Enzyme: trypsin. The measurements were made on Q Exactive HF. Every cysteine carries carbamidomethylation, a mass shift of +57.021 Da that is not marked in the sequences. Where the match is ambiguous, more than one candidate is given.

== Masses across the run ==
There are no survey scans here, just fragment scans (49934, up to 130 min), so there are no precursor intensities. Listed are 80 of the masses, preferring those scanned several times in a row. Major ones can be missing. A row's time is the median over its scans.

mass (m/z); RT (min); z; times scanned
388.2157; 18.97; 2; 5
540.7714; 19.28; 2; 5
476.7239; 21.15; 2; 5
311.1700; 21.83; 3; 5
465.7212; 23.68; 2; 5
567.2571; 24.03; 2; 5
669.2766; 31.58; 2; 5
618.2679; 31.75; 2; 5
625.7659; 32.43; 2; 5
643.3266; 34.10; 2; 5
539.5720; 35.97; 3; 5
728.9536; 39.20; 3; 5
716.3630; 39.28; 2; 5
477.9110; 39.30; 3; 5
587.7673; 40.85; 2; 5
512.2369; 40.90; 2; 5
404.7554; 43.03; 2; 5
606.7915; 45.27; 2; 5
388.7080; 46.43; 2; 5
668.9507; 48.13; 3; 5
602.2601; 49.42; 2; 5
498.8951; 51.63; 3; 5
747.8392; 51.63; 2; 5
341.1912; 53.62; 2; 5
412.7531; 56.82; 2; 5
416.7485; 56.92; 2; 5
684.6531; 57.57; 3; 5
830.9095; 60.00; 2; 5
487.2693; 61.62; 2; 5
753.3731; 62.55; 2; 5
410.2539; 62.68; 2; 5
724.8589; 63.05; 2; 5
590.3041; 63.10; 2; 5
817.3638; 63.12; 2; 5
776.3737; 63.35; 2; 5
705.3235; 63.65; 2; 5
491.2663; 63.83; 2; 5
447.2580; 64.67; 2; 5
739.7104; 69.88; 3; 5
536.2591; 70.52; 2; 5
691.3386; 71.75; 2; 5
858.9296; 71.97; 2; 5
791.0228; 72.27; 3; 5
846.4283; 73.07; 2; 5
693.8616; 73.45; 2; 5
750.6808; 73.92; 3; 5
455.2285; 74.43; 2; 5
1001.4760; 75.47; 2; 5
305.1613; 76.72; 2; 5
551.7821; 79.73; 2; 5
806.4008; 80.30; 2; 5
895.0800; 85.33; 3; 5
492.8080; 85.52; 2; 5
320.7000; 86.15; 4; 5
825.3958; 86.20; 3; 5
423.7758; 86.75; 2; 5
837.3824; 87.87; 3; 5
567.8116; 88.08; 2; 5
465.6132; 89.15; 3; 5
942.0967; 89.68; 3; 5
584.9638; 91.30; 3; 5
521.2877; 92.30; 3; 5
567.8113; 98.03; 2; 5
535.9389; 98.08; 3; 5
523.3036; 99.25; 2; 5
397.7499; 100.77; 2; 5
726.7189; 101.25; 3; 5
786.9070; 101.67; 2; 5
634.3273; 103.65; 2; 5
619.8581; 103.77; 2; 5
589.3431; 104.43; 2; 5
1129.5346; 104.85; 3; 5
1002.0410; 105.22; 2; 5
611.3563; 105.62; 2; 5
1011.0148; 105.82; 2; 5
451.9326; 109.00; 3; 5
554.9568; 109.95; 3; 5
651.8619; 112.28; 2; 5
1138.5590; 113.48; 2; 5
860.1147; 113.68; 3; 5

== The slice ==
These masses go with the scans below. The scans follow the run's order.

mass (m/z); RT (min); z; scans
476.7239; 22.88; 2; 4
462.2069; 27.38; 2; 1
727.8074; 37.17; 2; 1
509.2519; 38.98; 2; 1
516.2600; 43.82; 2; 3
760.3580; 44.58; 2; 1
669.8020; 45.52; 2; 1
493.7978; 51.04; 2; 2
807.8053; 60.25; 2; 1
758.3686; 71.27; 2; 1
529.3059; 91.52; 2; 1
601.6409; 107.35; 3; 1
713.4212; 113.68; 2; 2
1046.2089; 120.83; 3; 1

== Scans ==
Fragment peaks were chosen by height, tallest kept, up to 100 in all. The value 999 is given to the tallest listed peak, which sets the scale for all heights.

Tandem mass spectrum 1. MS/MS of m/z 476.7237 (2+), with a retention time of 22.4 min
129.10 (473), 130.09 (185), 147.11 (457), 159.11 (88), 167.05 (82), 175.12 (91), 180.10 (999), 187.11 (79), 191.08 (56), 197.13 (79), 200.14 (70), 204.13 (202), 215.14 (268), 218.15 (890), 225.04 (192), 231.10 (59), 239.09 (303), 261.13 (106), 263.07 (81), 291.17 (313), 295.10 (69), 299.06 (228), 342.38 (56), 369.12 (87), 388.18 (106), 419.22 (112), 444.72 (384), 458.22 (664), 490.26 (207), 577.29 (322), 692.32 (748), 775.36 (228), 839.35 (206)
Proposed peptide: LM(ox)DSAGASGK (prob. 99%)
Peak identities:
y1-H2O	129.10
y1-NH3	130.09
y1	147.11
y2-NH3	187.11
b2-CH4SO	197.13
y2	204.13
b2	261.13
y3	291.17
y5	419.22
prec-CH4SO^2	444.72
y6	490.26
y7	577.29
y8	692.32
y9-CH4SO	775.36
y9	839.35

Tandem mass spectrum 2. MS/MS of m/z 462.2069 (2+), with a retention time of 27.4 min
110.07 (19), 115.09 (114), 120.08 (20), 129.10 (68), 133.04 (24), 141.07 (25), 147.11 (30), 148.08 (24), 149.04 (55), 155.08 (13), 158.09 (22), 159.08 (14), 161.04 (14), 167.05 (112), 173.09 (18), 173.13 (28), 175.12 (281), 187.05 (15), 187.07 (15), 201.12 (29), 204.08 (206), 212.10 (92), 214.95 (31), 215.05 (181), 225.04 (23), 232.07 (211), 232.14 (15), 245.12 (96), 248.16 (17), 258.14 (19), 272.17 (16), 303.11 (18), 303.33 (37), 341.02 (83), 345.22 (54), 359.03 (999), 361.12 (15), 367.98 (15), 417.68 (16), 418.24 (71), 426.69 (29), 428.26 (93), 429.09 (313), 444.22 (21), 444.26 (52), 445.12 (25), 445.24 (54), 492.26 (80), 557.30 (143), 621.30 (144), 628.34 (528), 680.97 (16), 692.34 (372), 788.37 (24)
Proposed peptide: ACAEM(ox)GIR (prob. 99%)
Peak identities:
Imm-C(cam)	133.04
y1-NH3	158.09
y1	175.12
a2	204.08
b2	232.07
b3	303.11
y3	345.22
int(CAE)	361.12
y7-H2O^2	417.68
y7^2	426.69
y4-CH4SO	428.26
y4	492.26
y5-CH4SO	557.30
y5	621.30
y6-CH4SO	628.34
y6	692.34
y7-CH4SO	788.37

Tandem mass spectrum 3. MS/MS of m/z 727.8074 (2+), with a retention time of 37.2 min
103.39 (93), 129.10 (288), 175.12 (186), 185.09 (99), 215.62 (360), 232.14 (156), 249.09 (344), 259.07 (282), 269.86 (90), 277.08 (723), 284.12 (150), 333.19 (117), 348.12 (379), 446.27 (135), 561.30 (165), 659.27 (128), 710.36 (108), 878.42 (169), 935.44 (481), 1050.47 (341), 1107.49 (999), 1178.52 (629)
Proposed peptide: M(ox)EAGN(deam)GSTEDLTGR (prob. 99%)
Peak identities:
y1	175.12
y2	232.14
a2	249.09
b2-H2O	259.07
b2	277.08
b3-CH4SO	284.12
y3	333.19
b3	348.12
y4	446.27
y5	561.30
y8	878.42
y9	935.44
y10	1050.47
y11	1107.49
y12	1178.52

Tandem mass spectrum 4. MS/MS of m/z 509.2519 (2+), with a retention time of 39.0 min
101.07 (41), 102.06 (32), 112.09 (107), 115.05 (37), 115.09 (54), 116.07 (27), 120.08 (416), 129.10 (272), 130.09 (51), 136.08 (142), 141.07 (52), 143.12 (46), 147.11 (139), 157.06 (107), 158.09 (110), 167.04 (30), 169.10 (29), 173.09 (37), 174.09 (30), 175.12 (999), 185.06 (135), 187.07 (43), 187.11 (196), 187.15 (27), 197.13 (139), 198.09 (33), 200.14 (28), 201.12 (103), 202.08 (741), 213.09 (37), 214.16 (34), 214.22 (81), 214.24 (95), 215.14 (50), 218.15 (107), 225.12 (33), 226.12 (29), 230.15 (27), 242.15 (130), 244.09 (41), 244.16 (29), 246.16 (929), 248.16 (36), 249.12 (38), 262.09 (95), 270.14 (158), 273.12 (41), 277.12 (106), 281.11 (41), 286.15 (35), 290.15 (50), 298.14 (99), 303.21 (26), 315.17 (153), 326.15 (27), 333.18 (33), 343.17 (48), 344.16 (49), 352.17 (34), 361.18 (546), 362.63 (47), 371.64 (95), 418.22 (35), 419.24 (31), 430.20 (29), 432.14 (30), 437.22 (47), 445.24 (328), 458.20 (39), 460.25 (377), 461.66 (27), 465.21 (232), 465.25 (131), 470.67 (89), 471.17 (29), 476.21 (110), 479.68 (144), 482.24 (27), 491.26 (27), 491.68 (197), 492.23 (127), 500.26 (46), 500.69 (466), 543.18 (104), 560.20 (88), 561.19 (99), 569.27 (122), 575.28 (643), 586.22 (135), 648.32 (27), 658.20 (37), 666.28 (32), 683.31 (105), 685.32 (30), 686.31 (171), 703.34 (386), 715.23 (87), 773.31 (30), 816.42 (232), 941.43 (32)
Proposed peptide: SNLQDVADR (prob. 99%)
Peak identities:
Imm-Q	101.07
Imm-R-NH3	112.09
y1-NH3	158.09
a2	174.09
y1	175.12
b2-NH3	185.06
b2	202.08
y2-NH3	273.12
y2	290.15
b3-NH3	298.14
b3	315.17
y3-H2O	343.17
y3-NH3	344.16
y6^2	352.17
y3	361.18
y4	460.25
y5	575.28
y6-H2O	685.32
y6-NH3	686.31
y6	703.34
y7	816.42

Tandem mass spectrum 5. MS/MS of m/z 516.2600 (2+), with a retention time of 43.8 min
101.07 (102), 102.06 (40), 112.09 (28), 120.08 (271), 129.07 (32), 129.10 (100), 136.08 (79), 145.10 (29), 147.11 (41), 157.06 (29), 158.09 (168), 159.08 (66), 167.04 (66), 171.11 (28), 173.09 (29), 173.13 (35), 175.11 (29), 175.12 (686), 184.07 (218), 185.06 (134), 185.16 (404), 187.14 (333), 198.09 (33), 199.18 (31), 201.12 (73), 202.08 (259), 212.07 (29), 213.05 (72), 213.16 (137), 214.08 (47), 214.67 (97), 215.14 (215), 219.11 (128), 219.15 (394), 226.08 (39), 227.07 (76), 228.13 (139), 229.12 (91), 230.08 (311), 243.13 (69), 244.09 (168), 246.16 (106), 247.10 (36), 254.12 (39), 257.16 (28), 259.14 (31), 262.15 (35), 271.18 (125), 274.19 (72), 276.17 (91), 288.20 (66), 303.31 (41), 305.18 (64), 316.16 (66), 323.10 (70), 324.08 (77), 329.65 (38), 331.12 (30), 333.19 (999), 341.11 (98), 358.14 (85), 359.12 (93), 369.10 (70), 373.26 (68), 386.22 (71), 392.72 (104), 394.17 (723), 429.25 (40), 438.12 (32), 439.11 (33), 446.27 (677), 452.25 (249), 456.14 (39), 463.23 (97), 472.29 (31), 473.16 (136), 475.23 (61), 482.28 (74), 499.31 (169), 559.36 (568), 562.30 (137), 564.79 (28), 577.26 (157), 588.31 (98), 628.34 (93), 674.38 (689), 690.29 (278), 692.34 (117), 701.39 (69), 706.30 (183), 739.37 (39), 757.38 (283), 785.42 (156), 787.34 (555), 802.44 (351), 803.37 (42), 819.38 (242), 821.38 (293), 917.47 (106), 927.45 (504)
Proposed peptide: NDQDLIGTR (prob. 99%)
Peak identities:
Imm-Q	101.07
Imm-R-NH3	112.09
y1-NH3	158.09
y1	175.12
a2	202.08
b2-H2O	212.07
b2-NH3	213.05
b2	230.08
y2-NH3	259.14
y5-H2O^2	271.18
y2	276.17
y3-NH3	316.16
y3	333.19
b3-NH3	341.11
b3	358.14
int(DQD)	359.12
y7-H2O^2	392.72
y4-NH3	429.25
y4	446.27
b4-NH3	456.14
b4	473.16
y5	559.36
y6	674.38
y7-NH3	785.42
y7	802.44
y8	917.47

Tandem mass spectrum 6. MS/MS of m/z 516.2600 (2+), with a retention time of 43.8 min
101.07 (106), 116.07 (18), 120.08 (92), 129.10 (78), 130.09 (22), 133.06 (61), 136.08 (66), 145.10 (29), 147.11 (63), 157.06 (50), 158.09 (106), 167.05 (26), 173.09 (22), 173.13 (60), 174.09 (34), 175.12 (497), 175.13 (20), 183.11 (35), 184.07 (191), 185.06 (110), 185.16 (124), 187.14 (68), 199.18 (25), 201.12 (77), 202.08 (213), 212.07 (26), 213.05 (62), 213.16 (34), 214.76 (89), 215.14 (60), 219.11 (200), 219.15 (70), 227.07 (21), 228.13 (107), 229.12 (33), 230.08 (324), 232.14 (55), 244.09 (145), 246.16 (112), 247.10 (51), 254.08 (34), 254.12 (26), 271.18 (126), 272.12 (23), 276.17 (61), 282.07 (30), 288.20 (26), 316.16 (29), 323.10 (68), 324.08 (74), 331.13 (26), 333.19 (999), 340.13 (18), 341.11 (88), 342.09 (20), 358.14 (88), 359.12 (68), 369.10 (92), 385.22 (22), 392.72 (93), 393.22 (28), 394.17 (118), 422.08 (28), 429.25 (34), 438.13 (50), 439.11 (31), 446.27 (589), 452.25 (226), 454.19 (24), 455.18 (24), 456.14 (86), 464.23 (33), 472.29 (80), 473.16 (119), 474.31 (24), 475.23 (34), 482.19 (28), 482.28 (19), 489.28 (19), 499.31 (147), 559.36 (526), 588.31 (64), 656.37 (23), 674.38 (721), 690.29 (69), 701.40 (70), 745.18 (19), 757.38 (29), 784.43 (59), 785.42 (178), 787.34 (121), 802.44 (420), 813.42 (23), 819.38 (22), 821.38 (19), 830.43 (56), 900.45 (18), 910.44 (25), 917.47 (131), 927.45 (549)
Same precursor as scan 5 and at about the same time. Shared peaks include scan 5's y1, y2, y3, y4, y5, y6, y7 and y8.
Proposed peptide: NDQDLIGTR (prob. 99%)
Peak identities:
Imm-Q	101.07
y1-NH3	158.09
y1	175.12
int(DL-CO)	201.12
a2	202.08
b2-H2O	212.07
b2-NH3	213.05
int(DL)	229.12
b2	230.08
int(DQ)	244.09
y5-H2O^2	271.18
y2	276.17
y3-NH3	316.16
y3	333.19
b3-H2O	340.13
b3-NH3	341.11
b3	358.14
int(DQD)	359.12
y7-H2O^2	392.72
y4-NH3	429.25
y4	446.27
b4-NH3	456.14
b4	473.16
y5	559.36
y6-H2O	656.37
y6	674.38
y7-H2O	784.43
y7-NH3	785.42
y7	802.44
y8-NH3	900.45
y8	917.47

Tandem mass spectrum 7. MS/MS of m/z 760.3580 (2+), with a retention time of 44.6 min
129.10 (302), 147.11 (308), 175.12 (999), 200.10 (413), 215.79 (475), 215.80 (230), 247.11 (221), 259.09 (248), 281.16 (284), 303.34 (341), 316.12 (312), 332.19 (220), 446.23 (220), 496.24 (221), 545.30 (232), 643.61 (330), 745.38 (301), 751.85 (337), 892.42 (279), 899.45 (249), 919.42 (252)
Proposed peptide: QAVEEAM(ox)AEVNNAK (prob. 95%)
Peak identities:
y1-H2O	129.10
y1	147.11
b2	200.10
b3-H2O	281.16
y3	332.19
y4	446.23
y5	545.30
y7	745.38
prec-NH3^2	751.85
y8	892.42

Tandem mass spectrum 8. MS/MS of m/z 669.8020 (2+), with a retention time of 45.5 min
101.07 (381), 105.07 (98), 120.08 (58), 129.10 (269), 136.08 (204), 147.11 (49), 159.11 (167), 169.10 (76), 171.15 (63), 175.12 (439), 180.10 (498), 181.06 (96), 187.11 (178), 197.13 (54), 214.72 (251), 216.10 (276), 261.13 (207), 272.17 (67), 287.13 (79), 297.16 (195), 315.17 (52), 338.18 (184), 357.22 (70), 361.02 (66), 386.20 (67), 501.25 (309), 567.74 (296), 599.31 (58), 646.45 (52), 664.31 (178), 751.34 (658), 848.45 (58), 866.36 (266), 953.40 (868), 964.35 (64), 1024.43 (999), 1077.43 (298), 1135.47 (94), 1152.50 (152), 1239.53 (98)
Proposed peptide: VSQASDSYYYR (prob. 99%)
Peak identities:
Imm-Q	101.07
Imm-Y	136.08
a2	159.11
b2-H2O	169.10
y1	175.12
b2	187.11
int(SQ)	216.10
int(SQA)	287.13
b3-H2O	297.16
b3	315.17
y2	338.18
b4	386.20
y3	501.25
y9-H2O^2	567.74
y4	664.31
y5	751.34
y6	866.36
y7	953.40
y8	1024.43
y9-NH3	1135.47
y9	1152.50
y10	1239.53

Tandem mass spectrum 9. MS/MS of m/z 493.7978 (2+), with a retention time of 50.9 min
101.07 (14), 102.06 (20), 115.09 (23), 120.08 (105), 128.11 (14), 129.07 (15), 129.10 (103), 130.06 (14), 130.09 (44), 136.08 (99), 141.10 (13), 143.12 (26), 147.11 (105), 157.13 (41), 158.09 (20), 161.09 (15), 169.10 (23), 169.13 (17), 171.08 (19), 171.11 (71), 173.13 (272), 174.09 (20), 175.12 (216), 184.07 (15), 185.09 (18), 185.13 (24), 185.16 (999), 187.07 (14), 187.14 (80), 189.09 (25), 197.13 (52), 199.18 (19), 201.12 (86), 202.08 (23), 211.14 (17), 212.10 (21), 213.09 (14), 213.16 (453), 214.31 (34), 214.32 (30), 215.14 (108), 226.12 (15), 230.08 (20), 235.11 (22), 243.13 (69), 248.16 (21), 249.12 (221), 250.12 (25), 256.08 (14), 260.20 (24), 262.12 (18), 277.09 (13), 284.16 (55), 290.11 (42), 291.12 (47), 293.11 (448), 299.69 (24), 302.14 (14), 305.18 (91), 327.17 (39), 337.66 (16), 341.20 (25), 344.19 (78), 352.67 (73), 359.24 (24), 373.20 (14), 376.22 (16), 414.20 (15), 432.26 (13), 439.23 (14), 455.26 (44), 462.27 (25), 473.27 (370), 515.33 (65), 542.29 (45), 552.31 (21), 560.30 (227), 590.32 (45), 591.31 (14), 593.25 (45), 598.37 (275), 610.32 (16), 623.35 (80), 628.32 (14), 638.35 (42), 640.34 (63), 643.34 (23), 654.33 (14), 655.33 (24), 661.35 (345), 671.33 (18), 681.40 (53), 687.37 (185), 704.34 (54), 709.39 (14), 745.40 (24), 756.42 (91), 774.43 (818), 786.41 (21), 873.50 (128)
Proposed peptide: IVLTSPAGTK (prob. 99%)
Peak identities:
int(AG-CO)	101.07
int(AG)	129.07
y1-H2O	129.10
y1-NH3	130.09
int(PA-CO)	141.10
y1	147.11
int(TS-CO)	161.09
int(PA)	169.10
int(TS-H2O)	171.08
int(SP)	185.09
a2	185.16
int(LT-CO)	187.14
int(TS)	189.09
int(LT-H2O)	197.13
b2	213.16
int(LT)	215.14
int(PAG)	226.12
y2	248.16
y3	305.18
int(PAGT)	327.17
y4	376.22
y5-H2O	455.26
y5	473.27
y6-H2O	542.29
y6	560.30
y7-H2O	643.34
y7	661.35
y8-H2O	756.42
y8	774.43
y9	873.50

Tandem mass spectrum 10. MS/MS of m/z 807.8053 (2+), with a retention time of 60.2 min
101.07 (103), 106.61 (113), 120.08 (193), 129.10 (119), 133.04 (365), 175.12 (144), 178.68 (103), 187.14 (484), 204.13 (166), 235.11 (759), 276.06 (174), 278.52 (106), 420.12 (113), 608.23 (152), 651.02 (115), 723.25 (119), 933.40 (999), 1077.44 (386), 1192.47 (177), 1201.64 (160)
Proposed peptide: not identified

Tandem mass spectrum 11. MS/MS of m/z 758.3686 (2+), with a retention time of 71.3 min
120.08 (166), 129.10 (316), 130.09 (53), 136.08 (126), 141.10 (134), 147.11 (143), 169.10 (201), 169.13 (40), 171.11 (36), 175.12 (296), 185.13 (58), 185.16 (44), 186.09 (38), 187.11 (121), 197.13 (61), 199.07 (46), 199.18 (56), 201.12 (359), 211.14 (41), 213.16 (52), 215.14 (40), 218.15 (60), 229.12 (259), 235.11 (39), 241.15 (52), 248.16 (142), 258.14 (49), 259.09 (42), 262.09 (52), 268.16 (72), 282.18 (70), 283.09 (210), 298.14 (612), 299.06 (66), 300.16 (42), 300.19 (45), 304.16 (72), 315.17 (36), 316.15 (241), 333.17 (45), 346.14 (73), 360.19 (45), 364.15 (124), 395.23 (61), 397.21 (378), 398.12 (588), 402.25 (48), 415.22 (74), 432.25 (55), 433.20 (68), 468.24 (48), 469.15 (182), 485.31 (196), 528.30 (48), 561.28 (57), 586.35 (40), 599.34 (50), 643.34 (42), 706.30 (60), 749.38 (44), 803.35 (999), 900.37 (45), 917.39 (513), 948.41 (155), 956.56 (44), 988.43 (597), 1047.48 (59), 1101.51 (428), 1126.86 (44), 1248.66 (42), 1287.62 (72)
Proposed peptide: DLSVLANPGSEEER (prob. 99%)
Peak identities:
int(SV-H2O)	169.10
y1	175.12
int(LA)	185.13
int(VL-CO)	185.16
int(AN)	186.09
int(SV)	187.11
a2	201.12
int(VL)	213.16
b2	229.12
int(EE)	259.09
int(LSV-H2O)	282.18
b3-H2O	298.14
int(LSV)	300.19
y2	304.16
b3	316.15
b4-H2O	397.21
b4	415.22
y3	433.20
b5	528.30
b6	599.34
y6	706.30
y7	803.35
y8-NH3	900.37
y8	917.39
y9	988.43
y10	1101.51
y12	1287.62

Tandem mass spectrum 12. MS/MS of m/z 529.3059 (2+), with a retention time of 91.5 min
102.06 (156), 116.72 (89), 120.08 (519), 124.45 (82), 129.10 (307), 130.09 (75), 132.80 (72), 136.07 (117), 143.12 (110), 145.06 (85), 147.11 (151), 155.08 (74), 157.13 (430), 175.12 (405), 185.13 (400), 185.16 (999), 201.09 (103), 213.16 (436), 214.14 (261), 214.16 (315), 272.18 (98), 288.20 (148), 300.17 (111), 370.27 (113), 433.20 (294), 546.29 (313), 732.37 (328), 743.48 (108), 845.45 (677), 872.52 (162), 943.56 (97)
Proposed peptide: LVIWINGDK (prob. 95%)
Peak identities:
y1-H2O	129.10
y1-NH3	130.09
y1	147.11
a2	185.16
b2	213.16
int(IW-CO)	272.18
int(IW)	300.17
y4	433.20
y5	546.29
y6	732.37
y7	845.45

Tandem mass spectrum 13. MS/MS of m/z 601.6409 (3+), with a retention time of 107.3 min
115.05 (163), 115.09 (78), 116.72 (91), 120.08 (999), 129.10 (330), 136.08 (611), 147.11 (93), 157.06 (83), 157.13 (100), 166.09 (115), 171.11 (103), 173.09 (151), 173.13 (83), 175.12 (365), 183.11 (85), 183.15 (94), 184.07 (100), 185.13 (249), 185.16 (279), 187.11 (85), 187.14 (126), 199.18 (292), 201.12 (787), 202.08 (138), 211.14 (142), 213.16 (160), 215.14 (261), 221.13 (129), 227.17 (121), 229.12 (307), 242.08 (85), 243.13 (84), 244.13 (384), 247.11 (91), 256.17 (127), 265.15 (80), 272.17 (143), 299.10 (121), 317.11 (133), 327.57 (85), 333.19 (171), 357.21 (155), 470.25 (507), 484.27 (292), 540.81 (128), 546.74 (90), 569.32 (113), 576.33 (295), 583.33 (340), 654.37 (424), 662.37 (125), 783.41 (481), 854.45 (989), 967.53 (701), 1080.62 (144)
Proposed peptide: GGSDYTAALLAEALHASR (prob. 99%)
Peak identities:
b2	115.05
Imm-Y	136.08
int(AL-CO)	157.13
int(TA)	173.09
y1	175.12
b3-H2O	184.07
int(AL)	185.13
int(LL-CO)	199.18
b3	202.08
int(LL)	227.17
int(TAA)	244.13
int(AAL)	256.17
b4-H2O	299.10
b4	317.11
y3	333.19
int(TAAL)	357.21
y4	470.25
y9^2	484.27
y10^2	540.81
y11^2	576.33
y5	583.33
y6	654.37
y13^2	662.37
y7	783.41
y8	854.45
y9	967.53
y10	1080.62

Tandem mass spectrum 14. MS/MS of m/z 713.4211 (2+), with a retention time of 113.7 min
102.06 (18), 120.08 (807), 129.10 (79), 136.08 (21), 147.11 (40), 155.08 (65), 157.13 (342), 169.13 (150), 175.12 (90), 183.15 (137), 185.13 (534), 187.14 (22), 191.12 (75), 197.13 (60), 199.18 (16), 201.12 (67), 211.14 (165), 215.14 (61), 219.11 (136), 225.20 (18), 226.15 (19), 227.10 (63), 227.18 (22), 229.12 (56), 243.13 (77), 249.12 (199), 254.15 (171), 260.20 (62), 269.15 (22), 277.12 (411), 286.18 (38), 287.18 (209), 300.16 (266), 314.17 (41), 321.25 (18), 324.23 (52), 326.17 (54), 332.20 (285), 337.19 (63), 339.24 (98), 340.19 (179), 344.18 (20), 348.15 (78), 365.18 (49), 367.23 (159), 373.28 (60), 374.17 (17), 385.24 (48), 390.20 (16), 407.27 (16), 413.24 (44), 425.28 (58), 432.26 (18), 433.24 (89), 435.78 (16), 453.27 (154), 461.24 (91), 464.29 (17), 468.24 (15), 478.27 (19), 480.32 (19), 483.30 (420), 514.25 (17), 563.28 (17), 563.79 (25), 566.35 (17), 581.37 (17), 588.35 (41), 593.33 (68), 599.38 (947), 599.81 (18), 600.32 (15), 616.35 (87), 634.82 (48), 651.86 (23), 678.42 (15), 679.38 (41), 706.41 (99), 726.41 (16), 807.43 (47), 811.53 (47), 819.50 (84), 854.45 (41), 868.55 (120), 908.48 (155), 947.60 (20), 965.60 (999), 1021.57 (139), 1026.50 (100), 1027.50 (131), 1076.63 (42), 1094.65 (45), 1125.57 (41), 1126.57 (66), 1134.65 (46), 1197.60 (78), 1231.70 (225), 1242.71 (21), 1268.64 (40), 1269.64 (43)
Proposed peptide: LAFEPGVIPQ(deam)LLK (prob. 98%)
Peak identities:
Imm-E	102.06
Imm-F	120.08
y1-H2O	129.10
y1	147.11
int(PG)	155.08
a2	157.13
int(IP-CO)	183.15
b2	185.13
int(AF-CO)	191.12
int(LL-CO)	199.18
int(IP)	211.14
int(Q(deam)L-CO)	215.14
int(AF)	219.11
int(EP)	227.10
int(LL)	227.18
int(Q(deam)L)	243.13
int(FE-CO)	249.12
int(PGV)	254.15
y2	260.20
int(FE)	277.12
b3	332.20
int(IPQ(deam))	340.19
int(AFE)	348.15
int(PGVI)	367.23
y3	373.28
int(FEP)	374.17
a4	433.24
int(IPQ(deam)L)	453.27
b4	461.24
int(PGVIP)	464.29
y9^2	483.30
int(PGVIPQ(deam))	593.33
y5	599.38
y7	811.53
y8	868.55
y9	965.60
y10-H2O	1076.63
y10	1094.65

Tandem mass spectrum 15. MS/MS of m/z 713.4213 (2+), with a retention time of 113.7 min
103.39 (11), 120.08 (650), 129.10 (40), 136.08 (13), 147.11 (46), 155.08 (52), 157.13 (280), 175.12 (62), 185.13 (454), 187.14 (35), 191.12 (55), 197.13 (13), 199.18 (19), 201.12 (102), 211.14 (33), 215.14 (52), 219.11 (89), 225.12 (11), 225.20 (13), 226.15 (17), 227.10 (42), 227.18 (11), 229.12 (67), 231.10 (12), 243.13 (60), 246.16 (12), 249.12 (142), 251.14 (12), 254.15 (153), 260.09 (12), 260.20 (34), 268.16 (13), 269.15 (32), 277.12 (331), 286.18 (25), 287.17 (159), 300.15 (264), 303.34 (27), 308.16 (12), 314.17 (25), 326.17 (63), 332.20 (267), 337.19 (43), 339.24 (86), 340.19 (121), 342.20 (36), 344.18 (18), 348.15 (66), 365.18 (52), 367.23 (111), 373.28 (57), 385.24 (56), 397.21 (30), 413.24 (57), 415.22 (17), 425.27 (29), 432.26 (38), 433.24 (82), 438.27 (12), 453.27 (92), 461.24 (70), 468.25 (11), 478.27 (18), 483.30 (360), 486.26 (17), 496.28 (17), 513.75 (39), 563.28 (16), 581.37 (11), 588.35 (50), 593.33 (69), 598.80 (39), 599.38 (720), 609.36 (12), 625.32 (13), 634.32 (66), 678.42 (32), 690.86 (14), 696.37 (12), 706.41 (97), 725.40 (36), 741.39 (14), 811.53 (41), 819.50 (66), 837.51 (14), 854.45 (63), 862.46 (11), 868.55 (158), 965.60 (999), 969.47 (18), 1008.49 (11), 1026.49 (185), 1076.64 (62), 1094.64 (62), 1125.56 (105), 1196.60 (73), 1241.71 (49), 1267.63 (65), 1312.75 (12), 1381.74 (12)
Same precursor as scan 14 and at about the same time. The peaks in common include scan 14's y2, y3, y5, y7, y8, y9, y9^2 and y10.
Proposed peptide: LAFEPGVIPQ(deam)LLK (prob. 98%)
Peak identities:
Imm-F	120.08
y1-H2O	129.10
y1	147.11
int(PG)	155.08
a2	157.13
b2	185.13
int(AF-CO)	191.12
int(LL-CO)	199.18
int(IP)	211.14
int(Q(deam)L-CO)	215.14
int(AF)	219.11
int(EP)	227.10
int(LL)	227.18
int(Q(deam)L)	243.13
int(FE-CO)	249.12
int(PGV)	254.15
y2	260.20
int(FE)	277.12
b3	332.20
int(IPQ(deam))	340.19
int(AFE)	348.15
int(PGVI)	367.23
y3	373.28
a4	433.24
int(IPQ(deam)L)	453.27
b4	461.24
y9^2	483.30
int(PGVIPQ(deam))	593.33
y5	599.38
b7-H2O	696.37
y7	811.53
y8	868.55
y9	965.60
y10-H2O	1076.64
y10	1094.64
y11	1241.71
y12	1312.75

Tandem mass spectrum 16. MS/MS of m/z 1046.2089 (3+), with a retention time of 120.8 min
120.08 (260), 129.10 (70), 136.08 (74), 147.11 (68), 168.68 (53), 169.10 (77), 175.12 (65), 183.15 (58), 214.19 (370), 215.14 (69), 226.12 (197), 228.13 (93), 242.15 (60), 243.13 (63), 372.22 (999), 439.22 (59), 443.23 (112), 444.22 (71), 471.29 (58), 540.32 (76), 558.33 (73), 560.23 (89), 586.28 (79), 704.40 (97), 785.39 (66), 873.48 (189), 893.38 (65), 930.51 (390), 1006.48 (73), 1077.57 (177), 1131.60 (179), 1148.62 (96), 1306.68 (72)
Proposed peptide: FTLQTLPAEDFPLVQESAAFGPAFSVPQK via the M+1 peak (prob. 90%)
Peak identities:
Imm-F	120.08
y1-H2O	129.10
y1	147.11
int(PA)	169.10
int(TL)	215.14
int(PQ)	226.12
int(VQ)	228.13
int(LQ)	242.15
y3	372.22
y4	471.29
y5-H2O	540.32
y5	558.33
int(PAEDF)	560.23
b6	704.40
y8	873.48
y9	930.51
y10	1077.57
y11-NH3	1131.60
y11	1148.62
y13	1306.68

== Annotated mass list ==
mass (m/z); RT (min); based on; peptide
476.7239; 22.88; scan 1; LM(ox)DSAGASGK
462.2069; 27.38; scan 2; ACAEM(ox)GIR
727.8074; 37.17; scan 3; M(ox)EAGN(deam)GSTEDLTGR
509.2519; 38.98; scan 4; SNLQDVADR
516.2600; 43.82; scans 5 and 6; NDQDLIGTR
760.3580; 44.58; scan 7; QAVEEAM(ox)AEVNNAK
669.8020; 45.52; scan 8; VSQASDSYYYR
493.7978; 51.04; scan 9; IVLTSPAGTK
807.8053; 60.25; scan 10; not assigned
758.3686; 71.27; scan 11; DLSVLANPGSEEER
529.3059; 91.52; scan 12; LVIWINGDK
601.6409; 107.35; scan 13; GGSDYTAALLAEALHASR
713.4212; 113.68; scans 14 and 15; LAFEPGVIPQ(deam)LLK
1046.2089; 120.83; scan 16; FTLQTLPAEDFPLVQESAAFGPAFSVPQK via the M+1 peak